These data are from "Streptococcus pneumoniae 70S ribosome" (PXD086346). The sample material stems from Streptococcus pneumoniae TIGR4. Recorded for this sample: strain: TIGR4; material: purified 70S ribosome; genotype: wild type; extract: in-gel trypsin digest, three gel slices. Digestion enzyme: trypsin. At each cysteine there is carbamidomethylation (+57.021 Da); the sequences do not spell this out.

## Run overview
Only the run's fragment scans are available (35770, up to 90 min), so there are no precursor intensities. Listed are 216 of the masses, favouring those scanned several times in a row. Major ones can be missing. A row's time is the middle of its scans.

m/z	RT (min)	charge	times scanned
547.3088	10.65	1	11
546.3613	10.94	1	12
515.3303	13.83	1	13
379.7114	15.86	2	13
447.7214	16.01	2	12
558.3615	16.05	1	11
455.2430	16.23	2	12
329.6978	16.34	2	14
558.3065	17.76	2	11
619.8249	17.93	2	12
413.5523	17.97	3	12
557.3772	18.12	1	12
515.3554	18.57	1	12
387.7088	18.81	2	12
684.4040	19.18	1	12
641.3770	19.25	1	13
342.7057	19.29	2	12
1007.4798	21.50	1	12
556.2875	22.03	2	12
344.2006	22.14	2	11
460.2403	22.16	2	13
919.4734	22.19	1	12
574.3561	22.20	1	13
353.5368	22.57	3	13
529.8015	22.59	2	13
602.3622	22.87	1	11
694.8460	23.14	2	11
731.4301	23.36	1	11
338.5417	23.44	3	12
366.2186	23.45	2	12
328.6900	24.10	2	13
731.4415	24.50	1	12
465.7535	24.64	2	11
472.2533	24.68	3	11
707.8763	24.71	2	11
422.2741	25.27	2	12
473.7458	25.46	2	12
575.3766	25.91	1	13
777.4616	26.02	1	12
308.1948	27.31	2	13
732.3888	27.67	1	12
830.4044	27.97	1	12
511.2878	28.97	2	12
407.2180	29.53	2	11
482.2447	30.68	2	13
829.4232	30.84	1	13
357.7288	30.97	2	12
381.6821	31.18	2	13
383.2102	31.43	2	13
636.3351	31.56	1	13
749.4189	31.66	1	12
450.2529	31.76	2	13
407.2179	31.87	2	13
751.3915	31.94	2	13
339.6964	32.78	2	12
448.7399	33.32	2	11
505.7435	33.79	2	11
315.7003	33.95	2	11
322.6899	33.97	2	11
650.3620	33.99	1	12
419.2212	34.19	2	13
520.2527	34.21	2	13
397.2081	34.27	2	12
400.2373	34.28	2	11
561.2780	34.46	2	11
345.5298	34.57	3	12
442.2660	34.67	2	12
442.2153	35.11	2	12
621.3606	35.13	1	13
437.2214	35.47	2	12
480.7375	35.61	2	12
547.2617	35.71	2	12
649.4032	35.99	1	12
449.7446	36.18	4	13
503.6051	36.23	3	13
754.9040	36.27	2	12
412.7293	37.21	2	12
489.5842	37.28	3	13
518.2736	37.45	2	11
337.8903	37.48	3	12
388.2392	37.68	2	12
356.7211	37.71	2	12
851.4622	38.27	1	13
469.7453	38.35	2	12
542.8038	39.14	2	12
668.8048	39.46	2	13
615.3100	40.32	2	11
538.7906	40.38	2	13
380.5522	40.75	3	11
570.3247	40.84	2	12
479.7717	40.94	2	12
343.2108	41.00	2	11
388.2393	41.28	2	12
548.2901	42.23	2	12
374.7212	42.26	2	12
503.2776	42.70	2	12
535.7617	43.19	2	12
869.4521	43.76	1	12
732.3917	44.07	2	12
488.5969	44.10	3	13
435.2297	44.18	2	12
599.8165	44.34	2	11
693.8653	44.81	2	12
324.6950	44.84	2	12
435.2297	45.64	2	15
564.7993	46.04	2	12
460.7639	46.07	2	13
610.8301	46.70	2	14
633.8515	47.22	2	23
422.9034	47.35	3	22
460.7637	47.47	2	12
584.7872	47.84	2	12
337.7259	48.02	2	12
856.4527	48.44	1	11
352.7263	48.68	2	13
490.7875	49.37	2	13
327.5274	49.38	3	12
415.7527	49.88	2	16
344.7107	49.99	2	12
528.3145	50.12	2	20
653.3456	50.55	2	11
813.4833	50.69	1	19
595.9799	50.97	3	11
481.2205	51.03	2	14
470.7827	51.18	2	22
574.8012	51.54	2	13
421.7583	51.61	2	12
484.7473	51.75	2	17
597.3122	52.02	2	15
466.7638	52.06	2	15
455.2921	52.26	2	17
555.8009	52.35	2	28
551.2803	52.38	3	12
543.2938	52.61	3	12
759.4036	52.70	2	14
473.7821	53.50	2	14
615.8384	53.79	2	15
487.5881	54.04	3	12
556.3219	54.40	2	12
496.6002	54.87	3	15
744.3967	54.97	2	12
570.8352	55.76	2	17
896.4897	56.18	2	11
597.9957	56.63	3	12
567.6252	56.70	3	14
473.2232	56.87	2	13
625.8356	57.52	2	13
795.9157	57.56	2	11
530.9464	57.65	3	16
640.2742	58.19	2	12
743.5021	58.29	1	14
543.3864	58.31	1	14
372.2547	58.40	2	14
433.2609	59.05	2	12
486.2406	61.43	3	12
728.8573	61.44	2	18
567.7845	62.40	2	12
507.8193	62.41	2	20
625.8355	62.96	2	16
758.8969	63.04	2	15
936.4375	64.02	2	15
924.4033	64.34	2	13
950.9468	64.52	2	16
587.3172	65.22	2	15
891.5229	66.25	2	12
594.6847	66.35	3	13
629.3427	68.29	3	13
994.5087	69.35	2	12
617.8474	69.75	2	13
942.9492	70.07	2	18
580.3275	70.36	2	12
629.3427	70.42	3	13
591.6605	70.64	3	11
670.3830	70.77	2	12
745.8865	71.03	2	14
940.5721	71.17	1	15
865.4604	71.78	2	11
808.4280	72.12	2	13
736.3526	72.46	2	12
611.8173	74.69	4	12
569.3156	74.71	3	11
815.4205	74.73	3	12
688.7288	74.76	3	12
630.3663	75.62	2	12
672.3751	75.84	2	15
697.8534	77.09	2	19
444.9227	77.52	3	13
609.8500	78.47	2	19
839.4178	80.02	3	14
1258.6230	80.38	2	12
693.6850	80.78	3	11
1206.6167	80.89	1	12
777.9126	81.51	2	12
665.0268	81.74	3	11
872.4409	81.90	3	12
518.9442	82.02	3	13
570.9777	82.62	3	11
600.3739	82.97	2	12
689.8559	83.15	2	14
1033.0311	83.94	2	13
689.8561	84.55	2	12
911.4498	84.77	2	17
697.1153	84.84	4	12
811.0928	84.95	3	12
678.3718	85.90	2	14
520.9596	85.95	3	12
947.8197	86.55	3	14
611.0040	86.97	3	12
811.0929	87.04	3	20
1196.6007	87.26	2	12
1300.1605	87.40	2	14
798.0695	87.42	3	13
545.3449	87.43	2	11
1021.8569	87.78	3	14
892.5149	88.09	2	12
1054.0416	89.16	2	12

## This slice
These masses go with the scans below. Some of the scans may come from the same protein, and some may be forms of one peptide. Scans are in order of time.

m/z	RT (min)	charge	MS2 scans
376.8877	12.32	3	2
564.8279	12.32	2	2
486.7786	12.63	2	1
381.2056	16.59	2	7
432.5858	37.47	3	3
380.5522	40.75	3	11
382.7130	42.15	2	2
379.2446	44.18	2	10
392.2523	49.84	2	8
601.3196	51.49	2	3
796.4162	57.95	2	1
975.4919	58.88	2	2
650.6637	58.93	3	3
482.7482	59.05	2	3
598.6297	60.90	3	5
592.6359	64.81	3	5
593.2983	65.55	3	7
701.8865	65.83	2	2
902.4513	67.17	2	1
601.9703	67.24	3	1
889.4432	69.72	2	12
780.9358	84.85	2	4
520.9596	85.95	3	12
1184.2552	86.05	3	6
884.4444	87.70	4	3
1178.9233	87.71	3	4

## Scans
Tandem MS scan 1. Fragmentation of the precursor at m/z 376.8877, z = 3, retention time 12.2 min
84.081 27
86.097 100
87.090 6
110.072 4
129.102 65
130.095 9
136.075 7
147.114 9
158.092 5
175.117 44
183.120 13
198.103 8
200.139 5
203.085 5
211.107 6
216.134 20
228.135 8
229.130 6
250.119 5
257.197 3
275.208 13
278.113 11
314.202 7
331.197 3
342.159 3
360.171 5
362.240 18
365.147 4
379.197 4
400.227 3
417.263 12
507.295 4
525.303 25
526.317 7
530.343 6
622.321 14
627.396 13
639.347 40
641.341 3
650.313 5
Sequences that fit:
- AKGSASPINKR, very strong
Protein: Large ribosomal subunit protein uL22 (rplV, P61182)
Interpreted peaks: 86.097 [imm L/I]; 175.117 [y1]; 84.081 [imm K-NH3]; 627.396 [y5]; 417.263 [y3]; 314.202 [y5²⁺]; 530.343 [y4]; 158.092 [y1-NH3]; 200.139 [b2]; 400.227 [y3-NH3]

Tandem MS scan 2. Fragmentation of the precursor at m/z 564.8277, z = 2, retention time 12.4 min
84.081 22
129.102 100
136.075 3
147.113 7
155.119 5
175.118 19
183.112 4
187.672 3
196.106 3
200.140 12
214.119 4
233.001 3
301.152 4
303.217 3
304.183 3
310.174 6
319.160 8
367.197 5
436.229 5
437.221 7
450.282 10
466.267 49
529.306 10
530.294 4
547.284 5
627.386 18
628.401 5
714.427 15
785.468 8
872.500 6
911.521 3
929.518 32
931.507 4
Same neutral mass as scan 1, in a different charge state and at about the same time. Recurring here: that scan's b2, y1 and y5.
Sequences that fit:
- AKGSASPINKR, very strong
Protein: Large ribosomal subunit protein uL22 (rplV, P61182)
Interpreted peaks: 929.518 [y9]; 84.081 [imm K-NH3]; 175.118 [y1]; 627.386 [y5]; 714.427 [y6]; 200.140 [b2]; 529.306 [y10²⁺]; 785.468 [y7]; 872.500 [y8]; 183.112 [b2-NH3]; 911.521 [y9-H2O]; 303.217 [y2]

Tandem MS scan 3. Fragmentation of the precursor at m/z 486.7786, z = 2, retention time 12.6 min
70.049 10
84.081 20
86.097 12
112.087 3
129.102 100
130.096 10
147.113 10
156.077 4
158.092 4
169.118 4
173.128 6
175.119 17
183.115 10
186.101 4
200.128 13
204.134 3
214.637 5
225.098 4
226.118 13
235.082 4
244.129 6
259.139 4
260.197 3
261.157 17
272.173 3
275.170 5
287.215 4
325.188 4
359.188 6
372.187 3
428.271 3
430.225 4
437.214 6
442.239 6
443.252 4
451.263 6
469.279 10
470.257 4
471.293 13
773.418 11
Against scan 2, the neutral mass is about 156.10 Da lighter. Shifted by that mass, divided by the ion's charge: that scan's y2 to 147.113 (y1 here), y5 to 471.293 (y4 here), y9 to 773.418 (y8 here), y10²⁺ to 451.263 (y9²⁺ here).
Sequences that fit:
- AKGSASPINK, very strong
Protein: Large ribosomal subunit protein uL22 (rplV, P61182)
Interpreted peaks: 129.102 [y1-H2O]; 84.081 [imm K-NH3]; 261.157 [y2]; 471.293 [y4]; 86.097 [imm L/I]; 773.418 [y8]; 183.115 [b2-NH3]; 147.113 [y1]; 451.263 [y9²⁺]; 244.129 [y2-NH3]; 325.188 [internal PIN]

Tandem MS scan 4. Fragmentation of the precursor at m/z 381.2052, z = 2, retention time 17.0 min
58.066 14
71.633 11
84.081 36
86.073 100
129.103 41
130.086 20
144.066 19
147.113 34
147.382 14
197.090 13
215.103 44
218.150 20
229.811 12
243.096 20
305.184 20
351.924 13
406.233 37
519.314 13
Sequences that fit:
- (ac)-AEITSAK, very strong
Protein: Large ribosomal subunit protein uL22 (rplV, P61182)
Interpreted peaks: 215.103 [a2]; 129.103 [y1-H2O]; 406.233 [y4]; 84.081 [imm K-NH3]; 147.113 [y1]; 243.096 [b2]; 218.150 [y2]; 130.086 [y1-NH3]; 305.184 [y3]; 519.314 [y5]

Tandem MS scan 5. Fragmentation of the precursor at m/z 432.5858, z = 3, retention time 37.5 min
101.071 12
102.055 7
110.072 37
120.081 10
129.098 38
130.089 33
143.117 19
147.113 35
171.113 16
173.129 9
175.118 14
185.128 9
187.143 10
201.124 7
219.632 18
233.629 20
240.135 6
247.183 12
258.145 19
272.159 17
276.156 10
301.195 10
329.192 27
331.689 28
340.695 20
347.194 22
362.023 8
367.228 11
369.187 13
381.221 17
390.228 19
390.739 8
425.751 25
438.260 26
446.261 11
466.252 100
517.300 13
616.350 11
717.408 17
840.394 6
Sequences that fit:
- RTAHITVAVAEK, very strong
Protein: Large ribosomal subunit protein uL22 (rplV, P61182)
Interpreted peaks: 466.252 [b4]; 110.072 [imm H]; 147.113 [y1]; 331.689 [b6-H2O²⁺]; 329.192 [b3]; 438.260 [a4]; 425.751 [b8²⁺]; 347.194 [y3]; 233.629 [b4²⁺]; 340.695 [b6²⁺]; 390.228 [b7²⁺]; 258.145 [y2-H2O]; 143.117 [internal VA-CO]; 272.159 [internal TVA]; 381.221 [b7-H2O²⁺]; 717.408 [y7]; 171.113 [internal VA]; 517.300 [y5]; 446.261 [y4]; 301.195 [a3]; 276.156 [y2]; 173.129 [internal TV-CO]; 201.124 [internal TV]; 102.055 [imm E]

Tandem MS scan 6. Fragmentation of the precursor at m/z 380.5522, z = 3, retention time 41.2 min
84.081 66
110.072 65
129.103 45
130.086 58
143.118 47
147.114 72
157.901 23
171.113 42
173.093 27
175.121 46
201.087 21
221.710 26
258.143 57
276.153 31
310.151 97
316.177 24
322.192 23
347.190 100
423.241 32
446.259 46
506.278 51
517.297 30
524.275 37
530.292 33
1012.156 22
Compared with scan 5, this peptide measures about 156.10 Da lighter. Shared peaks include that scan's y1, y2, y3, y4 and y5. Moved by the same mass: scan 5's b3 to 173.093 (b2 here), b4 to 310.151 (b3 here).
Sequences that fit:
- TAHITVAVAEK, very strong
Protein: Large ribosomal subunit protein uL22 (rplV, P61182)
Interpreted peaks: 347.190 [y3]; 310.151 [b3]; 147.114 [y1]; 84.081 [imm K-NH3]; 110.072 [imm H]; 130.086 [y1-NH3]; 258.143 [y2-H2O]; 506.278 [b5-H2O]; 143.118 [internal VA-CO]; 446.259 [y4]; 129.103 [y1-H2O]; 171.113 [internal VA]; 524.275 [b5]; 423.241 [b4]; 276.153 [y2]; 517.297 [y5]; 173.093 [b2]; 201.087 [internal AE]

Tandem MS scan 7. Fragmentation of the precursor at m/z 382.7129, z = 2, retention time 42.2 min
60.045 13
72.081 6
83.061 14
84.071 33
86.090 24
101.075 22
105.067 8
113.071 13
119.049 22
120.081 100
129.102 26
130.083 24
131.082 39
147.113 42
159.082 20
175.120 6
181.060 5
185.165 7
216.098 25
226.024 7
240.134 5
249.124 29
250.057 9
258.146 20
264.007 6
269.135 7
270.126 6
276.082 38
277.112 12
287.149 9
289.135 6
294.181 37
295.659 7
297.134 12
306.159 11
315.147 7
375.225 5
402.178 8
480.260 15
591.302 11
Sequences that fit: not identified

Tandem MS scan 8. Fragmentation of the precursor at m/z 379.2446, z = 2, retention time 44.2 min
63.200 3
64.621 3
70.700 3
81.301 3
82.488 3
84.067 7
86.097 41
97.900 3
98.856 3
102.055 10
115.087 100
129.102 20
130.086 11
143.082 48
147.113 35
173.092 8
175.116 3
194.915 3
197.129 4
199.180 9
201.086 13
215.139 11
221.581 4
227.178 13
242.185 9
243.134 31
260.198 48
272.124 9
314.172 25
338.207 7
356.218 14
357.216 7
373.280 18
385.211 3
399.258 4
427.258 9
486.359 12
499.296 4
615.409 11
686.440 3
Sequences that fit:
- AAEIILK, very strong
Protein: Large ribosomal subunit protein uL22 (rplV, P61182)
Interpreted peaks: 115.087 [a2]; 143.082 [b2]; 260.198 [y2]; 86.097 [imm L/I]; 147.113 [y1]; 243.134 [internal EI]; 314.172 [internal AEI]; 129.102 [y1-H2O]; 373.280 [y3]; 356.218 [internal EII]; 201.086 [internal AE]; 486.359 [y4]; 615.409 [y5]; 215.139 [internal EI-CO]; 130.086 [y1-NH3]; 102.055 [imm E]; 427.258 [internal AEII]; 242.185 [y2-H2O]; 272.124 [b3]; 173.092 [internal AE-CO]; 338.207 [internal EII-H2O]; 686.440 [y6]; 385.211 [b4]

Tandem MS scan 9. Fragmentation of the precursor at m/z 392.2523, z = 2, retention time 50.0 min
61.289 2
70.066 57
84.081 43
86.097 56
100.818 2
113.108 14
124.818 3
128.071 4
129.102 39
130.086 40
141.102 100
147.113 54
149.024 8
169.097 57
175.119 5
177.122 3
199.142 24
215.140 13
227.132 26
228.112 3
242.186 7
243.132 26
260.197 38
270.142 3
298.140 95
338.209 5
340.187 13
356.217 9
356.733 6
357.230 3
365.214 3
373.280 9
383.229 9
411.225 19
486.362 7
Against scan 8, the neutral mass is about 26.02 Da heavier. Recurring here: scan 8's y1, y2, y3 and y4. Moved by the same mass: that scan's b2 to 169.097, b3 to 298.140, b4 to 411.225.
Sequences that fit:
- (+26)-AAEIILK, strong
Protein: Large ribosomal subunit protein uL22 (rplV, P61182)
Interpreted peaks: 141.102 [a2]; 298.140 [b3]; 169.097 [b2]; 70.066 [a1]; 86.097 [imm L/I]; 147.113 [y1]; 84.081 [imm K-NH3]; 130.086 [y1-NH3]; 129.102 [y1-H2O]; 260.197 [y2]; 243.132 [internal EI]; 411.225 [b4]; 215.140 [internal EI-CO]; 356.217 [internal EII]; 383.229 [a4]; 373.280 [y3]; 242.186 [y2-H2O]; 486.362 [y4]; 338.209 [internal EII-H2O]; 270.142 [a3]

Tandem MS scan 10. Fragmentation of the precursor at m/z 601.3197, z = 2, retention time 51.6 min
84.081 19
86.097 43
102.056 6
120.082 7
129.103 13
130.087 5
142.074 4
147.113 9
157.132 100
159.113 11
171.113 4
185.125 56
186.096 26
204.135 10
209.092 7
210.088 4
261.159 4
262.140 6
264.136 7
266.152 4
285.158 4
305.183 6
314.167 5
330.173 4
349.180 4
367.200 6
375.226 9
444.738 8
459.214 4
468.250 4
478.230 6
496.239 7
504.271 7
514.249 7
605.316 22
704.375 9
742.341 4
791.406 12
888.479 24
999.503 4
Sequences that fit:
- AIEPSVTELDK, very strong
Protein: Undecaprenyl-diphosphatase (uppP, P60934)
Interpreted peaks: 157.132 [a2]; 185.125 [b2]; 86.097 [imm L/I]; 888.479 [y8]; 605.316 [y5]; 84.081 [imm K-NH3]; 129.103 [y1-H2O]; 791.406 [y7]; 375.226 [y3]; 704.375 [y6]; 147.113 [y1]; 444.738 [y8²⁺]; 504.271 [y4]; 514.249 [internal PSVTE]; 262.140 [y2]; 102.056 [imm E]; 130.087 [y1-NH3]; 314.167 [b3]; 999.503 [y9-H2O]

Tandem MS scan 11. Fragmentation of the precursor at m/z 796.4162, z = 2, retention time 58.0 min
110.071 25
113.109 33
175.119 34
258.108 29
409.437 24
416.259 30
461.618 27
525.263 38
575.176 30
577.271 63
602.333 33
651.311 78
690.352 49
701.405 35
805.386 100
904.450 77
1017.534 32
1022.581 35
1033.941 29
Sequences that fit:
- TTRDKVETNVAAMR, weak
- QPDLDAHLVGEGIAR selected as M+1, very weak
Different peptides fit this precursor.
Protein: SNF2 family protein (ERS019316_00991, A0AA86XJ68), if the peptide is right
Interpreted peaks (top candidate): 701.405 [b6]; 175.119 [y1]; 602.333 [b5]

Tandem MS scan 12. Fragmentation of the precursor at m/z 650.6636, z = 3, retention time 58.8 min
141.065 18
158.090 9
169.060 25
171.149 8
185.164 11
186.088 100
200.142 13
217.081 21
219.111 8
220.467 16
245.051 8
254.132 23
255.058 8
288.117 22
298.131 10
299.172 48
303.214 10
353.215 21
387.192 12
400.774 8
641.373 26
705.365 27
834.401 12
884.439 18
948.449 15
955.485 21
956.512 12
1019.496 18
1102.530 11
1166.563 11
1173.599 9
Sequences that fit:
- ANLVVSEAFANEGPTM(ox)KR, strong
Protein: Large ribosomal subunit protein uL22 (rplV, P61182)
Interpreted peaks: 186.088 [b2]; 299.172 [b3]; 705.365 [y6]; 641.373 [y6-CH4SO]; 169.060 [b2-NH3]; 288.117 [internal SEA]; 217.081 [internal SE]; 1019.496 [y9]; 948.449 [y8]; 834.401 [y7]; 1166.563 [y10]; 303.214 [y2]; 1173.599 [y11-CH4SO]; 158.090 [a2]; 219.111 [internal AF]

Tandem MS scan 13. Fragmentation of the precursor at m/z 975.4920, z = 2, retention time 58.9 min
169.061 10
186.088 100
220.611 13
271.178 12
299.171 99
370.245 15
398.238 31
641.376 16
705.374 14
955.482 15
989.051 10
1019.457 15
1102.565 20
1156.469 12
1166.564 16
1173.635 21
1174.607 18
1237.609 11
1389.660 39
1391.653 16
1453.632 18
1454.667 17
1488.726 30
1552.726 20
Same neutral mass as scan 12, in a different charge state and at about the same time. Recurring here: scan 12's b2, b3, y6 and y10.
Sequences that fit:
- ANLVVSEAFANEGPTM(ox)KR, strong
Protein: Large ribosomal subunit protein uL22 (rplV, P61182)
Interpreted peaks: 186.088 [b2]; 299.171 [b3]; 398.238 [b4]; 1552.726 [y14]; 1102.565 [y10-CH4SO]; 1166.564 [y10]; 641.376 [y6-CH4SO]; 370.245 [a4]; 705.374 [y6]; 271.178 [a3]; 1237.609 [y11]; 169.061 [b2-NH3]

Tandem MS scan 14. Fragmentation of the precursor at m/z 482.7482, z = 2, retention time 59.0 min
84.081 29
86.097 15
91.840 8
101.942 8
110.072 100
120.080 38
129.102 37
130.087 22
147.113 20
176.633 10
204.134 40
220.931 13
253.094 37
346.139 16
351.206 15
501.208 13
Sequences that fit:
- HDFTLFGK, very strong
Protein: Undecaprenyl-diphosphatase (uppP, P60934)
Interpreted peaks: 110.072 [imm H]; 204.134 [y2]; 120.080 [imm F]; 253.094 [b2]; 129.102 [y1-H2O]; 84.081 [imm K-NH3]; 130.087 [y1-NH3]; 147.113 [y1]; 86.097 [imm L/I]; 351.206 [y3]; 501.208 [b4]

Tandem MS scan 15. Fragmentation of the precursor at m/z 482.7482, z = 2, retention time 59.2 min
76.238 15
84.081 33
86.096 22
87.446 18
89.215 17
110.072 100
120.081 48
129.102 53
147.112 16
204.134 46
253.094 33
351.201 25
Same precursor as scan 14 and at about the same time. The peaks in common include scan 14's b2, y1, y2 and y3.
Sequences that fit:
- HDFTLFGK, very strong
Protein: Undecaprenyl-diphosphatase (uppP, P60934)
Interpreted peaks: 110.072 [imm H]; 129.102 [y1-H2O]; 120.081 [imm F]; 204.134 [y2]; 253.094 [b2]; 84.081 [imm K-NH3]; 351.201 [y3]; 86.096 [imm L/I]; 147.112 [y1]

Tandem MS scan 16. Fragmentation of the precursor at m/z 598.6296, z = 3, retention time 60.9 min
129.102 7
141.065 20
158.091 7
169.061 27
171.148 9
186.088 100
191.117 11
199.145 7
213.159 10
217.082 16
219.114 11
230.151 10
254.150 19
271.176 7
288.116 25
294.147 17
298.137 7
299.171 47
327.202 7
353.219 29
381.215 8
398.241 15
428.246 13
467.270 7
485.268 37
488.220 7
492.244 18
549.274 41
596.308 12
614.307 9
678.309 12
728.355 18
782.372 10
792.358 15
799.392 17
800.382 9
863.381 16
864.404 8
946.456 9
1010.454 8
Relative to scan 12, the neutral mass is about 156.10 Da lighter. The peaks in common include that scan's b2 and b3. Moved by the same mass: that scan's y6 to 549.274 (y5 here), y7 to 678.309 (y6 here), y8 to 792.358 (y7 here), y9 to 863.381 (y8 here), y10 to 1010.454 (y9 here).
Sequences that fit:
- ANLVVSEAFANEGPTM(ox)K, very strong
Protein: Large ribosomal subunit protein uL22 (rplV, P61182)
Interpreted peaks: 186.088 [b2]; 299.171 [b3]; 549.274 [y5]; 485.268 [y5-CH4SO]; 169.061 [b2-NH3]; 288.116 [internal SEA]; 728.355 [y7-CH4SO]; 492.244 [y4]; 799.392 [y8-CH4SO]; 294.147 [y2]; 217.082 [internal SE]; 863.381 [y8]; 398.241 [b4]; 792.358 [y7]; 428.246 [y4-CH4SO]; 678.309 [y6]; 191.117 [internal AF-CO]; 219.114 [internal AF]; 230.151 [y2-CH4SO]; 213.159 [internal LV]; 946.456 [y9-CH4SO]; 171.148 [internal VV-CO]; 1010.454 [y9]; 381.215 [b4-NH3]; 271.176 [a3]; 158.091 [a2]; 199.145 [internal VV]; 327.202 [internal NLV]; 129.102 [y1-H2O]

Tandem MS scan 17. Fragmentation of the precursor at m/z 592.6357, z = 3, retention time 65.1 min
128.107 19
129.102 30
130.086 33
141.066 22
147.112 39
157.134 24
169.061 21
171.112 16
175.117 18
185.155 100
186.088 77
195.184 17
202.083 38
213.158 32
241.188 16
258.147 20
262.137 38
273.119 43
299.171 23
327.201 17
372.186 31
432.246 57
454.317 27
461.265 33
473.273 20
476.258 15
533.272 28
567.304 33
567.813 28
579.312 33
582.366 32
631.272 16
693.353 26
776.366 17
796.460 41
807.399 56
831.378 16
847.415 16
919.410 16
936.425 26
Sequences that fit:
- VLNSAVANAENNFGLDK, very strong
Protein: Large ribosomal subunit protein uL22 (rplV, P61182)
Interpreted peaks: 432.246 [y4]; 807.399 [y7]; 273.119 [internal NSA]; 147.112 [y1]; 262.137 [y2]; 130.086 [y1-NH3]; 567.304 [b6-NH3]; 579.312 [y5]; 213.158 [b2]; 372.186 [internal NSAV]; 129.102 [y1-H2O]; 936.425 [y8]; 693.353 [y6]; 327.201 [b3]; 919.410 [y8-NH3]

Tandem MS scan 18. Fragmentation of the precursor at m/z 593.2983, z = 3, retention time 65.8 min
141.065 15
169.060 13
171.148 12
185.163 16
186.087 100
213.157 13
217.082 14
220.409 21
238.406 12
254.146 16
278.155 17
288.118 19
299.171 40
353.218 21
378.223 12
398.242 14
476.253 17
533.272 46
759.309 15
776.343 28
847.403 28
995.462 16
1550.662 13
Against scan 16, the neutral mass is about 15.99 Da lighter. Shared peaks include that scan's b2, b3 and b4. Moved by the same mass: scan 16's y2 to 278.155, y4 to 476.253, y5 to 533.272, y8 to 847.403.
Sequences that fit:
- ANLVVSEAFANEGPTMK, strong
Protein: Large ribosomal subunit protein uL22 (rplV, P61182)
Interpreted peaks: 186.087 [b2]; 533.272 [y5]; 299.171 [b3]; 847.403 [y8]; 288.118 [internal SEA]; 278.155 [y2]; 476.253 [y4]; 398.242 [b4]; 217.082 [internal SE]; 169.060 [b2-NH3]

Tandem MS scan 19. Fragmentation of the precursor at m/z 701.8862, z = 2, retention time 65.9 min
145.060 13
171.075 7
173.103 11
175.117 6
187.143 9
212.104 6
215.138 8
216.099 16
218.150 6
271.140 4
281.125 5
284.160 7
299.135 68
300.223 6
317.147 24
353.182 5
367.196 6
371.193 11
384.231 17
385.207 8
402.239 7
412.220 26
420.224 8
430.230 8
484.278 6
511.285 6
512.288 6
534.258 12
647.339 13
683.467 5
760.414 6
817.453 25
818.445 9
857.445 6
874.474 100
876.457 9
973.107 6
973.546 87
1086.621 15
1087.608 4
Sequences that fit:
- SGATIVGGLLNGTSR, very strong
Protein: Undecaprenyl-diphosphatase (uppP, P60934)
Interpreted peaks: 874.474 [y9]; 973.546 [y10]; 299.135 [b4-H2O]; 412.220 [b5-H2O]; 817.453 [y8]; 317.147 [b4]; 216.099 [b3]; 1086.621 [y11]; 647.339 [y6]; 145.060 [b2]; 534.258 [y5]; 187.143 [internal TI-CO]; 430.230 [b5]; 215.138 [internal TI]; 420.224 [y4]; 175.117 [y1]; 857.445 [y9-NH3]; 511.285 [b6-H2O]

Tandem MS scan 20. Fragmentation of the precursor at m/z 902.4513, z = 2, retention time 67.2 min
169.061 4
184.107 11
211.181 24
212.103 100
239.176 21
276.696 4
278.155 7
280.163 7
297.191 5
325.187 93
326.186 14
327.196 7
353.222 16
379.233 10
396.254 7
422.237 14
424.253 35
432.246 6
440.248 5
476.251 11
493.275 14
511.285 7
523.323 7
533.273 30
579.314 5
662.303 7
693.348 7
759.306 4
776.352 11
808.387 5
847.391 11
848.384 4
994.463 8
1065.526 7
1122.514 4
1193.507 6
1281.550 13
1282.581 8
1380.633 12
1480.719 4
Compared with scan 18, this peptide measures about 26.01 Da heavier. Shared peaks include scan 18's y2, y4, y5 and y8. Shifted by that mass: scan 18's b2 to 212.103, b3 to 325.187, b4 to 424.253.
Sequences that fit:
- (+26)-ANLVVSEAFANEGPTMK, strong
Protein: Large ribosomal subunit protein uL22 (rplV, P61182)
Interpreted peaks: 212.103 [b2]; 325.187 [b3]; 424.253 [b4]; 533.273 [y5]; 1380.633 [y13]; 476.251 [y4]; 847.391 [y8]; 776.352 [y7]; 184.107 [a2]; 994.463 [y9]; 523.323 [b5]; 278.155 [y2]; 297.191 [a3]

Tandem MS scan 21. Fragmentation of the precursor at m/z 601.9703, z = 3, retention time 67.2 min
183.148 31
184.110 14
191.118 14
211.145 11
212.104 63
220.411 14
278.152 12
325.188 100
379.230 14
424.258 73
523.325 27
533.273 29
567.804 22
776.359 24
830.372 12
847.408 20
The same neutral mass as scan 20, in a different charge state and at about the same time. The peaks in common include scan 20's b2, b3, b4, b5, y2, y5, y7 and y8.
Sequences that fit:
- (+26)-ANLVVSEAFANEGPTMK, strong
Protein: Large ribosomal subunit protein uL22 (rplV, P61182)
Interpreted peaks: 325.188 [b3]; 424.258 [b4]; 212.104 [b2]; 533.273 [y5]; 523.325 [b5]; 776.359 [y7]; 847.408 [y8]; 184.110 [a2]; 278.152 [y2]; 830.372 [y8-NH3]

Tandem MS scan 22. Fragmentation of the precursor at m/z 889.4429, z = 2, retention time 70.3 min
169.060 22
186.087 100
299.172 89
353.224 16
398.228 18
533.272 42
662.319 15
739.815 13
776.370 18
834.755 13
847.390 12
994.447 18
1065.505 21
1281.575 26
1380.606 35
The same neutral mass as scan 18, at another charge, but 4 min later. The peaks in common include scan 18's b2, b3, y5 and y8.
Sequences that fit:
- ANLVVSEAFANEGPTMK, very strong
Protein: Large ribosomal subunit protein uL22 (rplV, P61182)
Interpreted peaks: 186.087 [b2]; 299.172 [b3]; 533.272 [y5]; 1281.575 [y12]; 169.060 [b2-NH3]; 1065.505 [y10]; 776.370 [y7]; 994.447 [y9]; 662.319 [y6]; 847.390 [y8]

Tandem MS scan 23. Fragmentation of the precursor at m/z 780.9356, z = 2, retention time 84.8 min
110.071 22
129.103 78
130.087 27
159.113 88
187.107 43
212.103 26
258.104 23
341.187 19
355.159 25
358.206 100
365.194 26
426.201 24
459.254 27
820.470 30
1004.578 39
Sequences that fit:
- SVADAIAILTFTPNK, strong
Protein: Large ribosomal subunit protein uL22 (rplV, P61182)
Interpreted peaks: 358.206 [y3]; 159.113 [a2]; 129.103 [y1-H2O]; 187.107 [b2]; 1004.578 [y9]; 820.470 [y7]; 130.087 [y1-NH3]; 459.254 [y4]; 212.103 [internal PN]; 355.159 [b4-H2O]; 426.201 [b5-H2O]; 341.187 [y3-NH3]

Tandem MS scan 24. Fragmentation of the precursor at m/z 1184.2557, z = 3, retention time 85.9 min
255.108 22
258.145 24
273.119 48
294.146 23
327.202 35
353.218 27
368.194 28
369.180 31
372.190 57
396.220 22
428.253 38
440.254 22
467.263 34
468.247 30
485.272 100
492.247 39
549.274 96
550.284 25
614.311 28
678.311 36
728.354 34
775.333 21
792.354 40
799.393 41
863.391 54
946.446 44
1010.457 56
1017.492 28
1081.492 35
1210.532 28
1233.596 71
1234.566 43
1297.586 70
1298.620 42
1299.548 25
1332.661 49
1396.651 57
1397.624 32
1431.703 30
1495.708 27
Compared with scan 16, the neutral mass is about 1756.88 Da heavier. Shared peaks include that scan's y2, y4, y5, y6, y7, y8 and y9.
Sequences that fit:
- VLNSAVANAENNFGLDKANLVVSEAFANEGPTM(ox)K, strong
Protein: Large ribosomal subunit protein uL22 (rplV, P61182)
Interpreted peaks: 485.272 [b5]; 549.274 [y5]; 1297.586 [y12]; 1396.651 [y13]; 1010.457 [y9]; 863.391 [y8]; 273.119 [internal NSA]; 799.393 [y8-CH4SO]; 792.354 [y7]; 492.247 [y4]; 428.253 [y4-CH4SO]; 678.311 [y6]; 327.202 [b3]; 1081.492 [y10]; 467.263 [b5-H2O]; 728.354 [y7-CH4SO]; 1431.703 [y14-CH4SO]; 468.247 [b5-NH3]; 1017.492 [y10-CH4SO]; 1210.532 [y11]; 614.311 [y6-CH4SO]; 1495.708 [y14]; 258.145 [internal SAV]; 294.146 [y2]; 255.108 [internal NSA-H2O]; 396.220 [b4-H2O]; 775.333 [y7-NH3]

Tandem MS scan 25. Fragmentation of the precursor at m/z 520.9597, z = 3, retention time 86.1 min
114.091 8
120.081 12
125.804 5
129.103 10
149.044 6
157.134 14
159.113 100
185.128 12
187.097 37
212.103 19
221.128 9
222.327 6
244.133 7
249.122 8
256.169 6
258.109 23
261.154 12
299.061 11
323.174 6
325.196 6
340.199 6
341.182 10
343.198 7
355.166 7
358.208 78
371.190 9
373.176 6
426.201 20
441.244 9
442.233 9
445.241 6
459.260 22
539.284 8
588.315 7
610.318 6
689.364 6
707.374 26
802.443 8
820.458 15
Same neutral mass as scan 23, at another charge. The peaks in common include that scan's y3, y4 and y7.
Sequences that fit:
- SVADAIAILTFTPNK, strong
Protein: Large ribosomal subunit protein uL22 (rplV, P61182)
Interpreted peaks: 159.113 [a2]; 358.208 [y3]; 707.374 [y6]; 258.109 [internal ADA]; 459.260 [y4]; 426.201 [b5-H2O]; 212.103 [internal PN]; 820.458 [y7]; 157.134 [internal AI-CO]; 261.154 [y2]; 185.128 [internal AI]; 120.081 [imm F]; 341.182 [y3-NH3]; 129.103 [y1-H2O]; 371.190 [internal ADAI]; 441.244 [y4-H2O]; 221.128 [y4-H2O²⁺]; 442.233 [y4-NH3]; 802.443 [y7-H2O]; 539.284 [b6-H2O]; 249.122 [internal TF]; 244.133 [y2-NH3]; 355.166 [b4-H2O]; 588.315 [y5-H2O]; 340.199 [y3-H2O]; 689.364 [y6-H2O]; 610.318 [b7-H2O]; 373.176 [b4]

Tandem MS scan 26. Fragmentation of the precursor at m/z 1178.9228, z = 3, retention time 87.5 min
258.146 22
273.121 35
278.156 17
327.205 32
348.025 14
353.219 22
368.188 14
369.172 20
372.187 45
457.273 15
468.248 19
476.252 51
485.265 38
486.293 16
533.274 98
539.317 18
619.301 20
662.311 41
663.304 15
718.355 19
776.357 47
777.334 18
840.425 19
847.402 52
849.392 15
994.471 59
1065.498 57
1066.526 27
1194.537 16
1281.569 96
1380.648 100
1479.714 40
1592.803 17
Against scan 24, this peptide measures about 16.00 Da lighter. The peaks in common include scan 24's b3 and b5. Moved by the same mass: that scan's y2 to 278.156, y4 to 476.252, y5 to 533.274, y6 to 662.311, y7 to 776.357.
Sequences that fit:
- VLNSAVANAENNFGLDKANLVVSEAFANEGPTMK, strong
Protein: Large ribosomal subunit protein uL22 (rplV, P61182)
Interpreted peaks: 1380.648 [y13]; 533.274 [y5]; 1281.569 [y12]; 994.471 [y9]; 1065.498 [y10]; 847.402 [y8]; 476.252 [y4]; 776.357 [y7]; 372.187 [internal NSAV]; 662.311 [y6]; 1479.714 [y14]; 485.265 [b5]; 273.121 [internal NSA]; 327.205 [b3]; 1066.526 [b11-NH3]; 258.146 [internal SAV]; 468.248 [b5-NH3]; 1592.803 [y15]; 278.156 [y2]; 1194.537 [y11]; 457.273 [a5]

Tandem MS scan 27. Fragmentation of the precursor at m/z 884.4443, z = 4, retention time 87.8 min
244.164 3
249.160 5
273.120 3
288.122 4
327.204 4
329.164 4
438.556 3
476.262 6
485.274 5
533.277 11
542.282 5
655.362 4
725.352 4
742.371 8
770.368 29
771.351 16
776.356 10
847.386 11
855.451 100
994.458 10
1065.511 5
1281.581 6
The same neutral mass as scan 26, at another charge and at about the same time. Shared peaks include scan 26's b5, y4, y5, y7, y8, y9, y10 and y12.
Sequences that fit:
- VLNSAVANAENNFGLDKANLVVSEAFANEGPTMK, strong
Protein: Large ribosomal subunit protein uL22 (rplV, P61182)
Interpreted peaks: 847.386 [y8]; 533.277 [y5]; 994.458 [y9]; 776.356 [y7]; 476.262 [y4]; 1281.581 [y12]; 1065.511 [y10]; 485.274 [b5]; 288.122 [internal SEA]; 327.204 [b3]; 273.120 [internal NSA]

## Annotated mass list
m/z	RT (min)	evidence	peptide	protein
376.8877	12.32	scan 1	AKGSASPINKR	rplV
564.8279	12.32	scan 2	AKGSASPINKR	rplV
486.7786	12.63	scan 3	AKGSASPINK	rplV
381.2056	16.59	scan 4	(ac)-AEITSAK	rplV
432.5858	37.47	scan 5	RTAHITVAVAEK	rplV
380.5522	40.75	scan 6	TAHITVAVAEK	rplV
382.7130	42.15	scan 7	not assigned	-
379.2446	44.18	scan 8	AAEIILK	rplV
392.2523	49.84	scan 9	(+26)-AAEIILK	rplV
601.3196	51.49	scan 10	AIEPSVTELDK	uppP
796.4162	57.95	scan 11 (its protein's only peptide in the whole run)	TTRDKVETNVAAMR (uncertain)	SNF2 family protein (A0AA86XJ68), if the peptide is right (rests on one peptide)
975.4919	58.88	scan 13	ANLVVSEAFANEGPTM(ox)KR	rplV
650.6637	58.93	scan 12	ANLVVSEAFANEGPTM(ox)KR	rplV
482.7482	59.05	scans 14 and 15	HDFTLFGK	uppP
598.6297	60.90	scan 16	ANLVVSEAFANEGPTM(ox)K	rplV
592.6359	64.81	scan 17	VLNSAVANAENNFGLDK	rplV
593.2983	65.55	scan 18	ANLVVSEAFANEGPTMK	rplV
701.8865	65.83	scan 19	SGATIVGGLLNGTSR	uppP
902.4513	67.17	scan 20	(+26)-ANLVVSEAFANEGPTMK	rplV
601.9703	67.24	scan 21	(+26)-ANLVVSEAFANEGPTMK	rplV
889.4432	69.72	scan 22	ANLVVSEAFANEGPTMK	rplV
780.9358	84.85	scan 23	SVADAIAILTFTPNK	rplV
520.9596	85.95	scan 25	SVADAIAILTFTPNK	rplV
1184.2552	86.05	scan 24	VLNSAVANAENNFGLDKANLVVSEAFANEGPTM(ox)K	rplV
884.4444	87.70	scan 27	VLNSAVANAENNFGLDKANLVVSEAFANEGPTMK	rplV
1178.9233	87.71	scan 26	VLNSAVANAENNFGLDKANLVVSEAFANEGPTMK	rplV

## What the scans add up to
- Scans 1, 2, 3, 4, 5, 6, 8, 9, 12, 13, 16, 17, 18, 20, 21, 22, 23, 24, 25, 26 and 27: 11 peptides of Large ribosomal subunit protein uL22 (rplV, P61182). These scans cover residues 2-8, 32-88 and 93-114 of its 114 residues.
- Scans 10, 14, 15 and 19: 3 peptides of Undecaprenyl-diphosphatase (uppP, P60934). These scans cover residues 141-151, 175-189 and 255-262 of its 281 residues.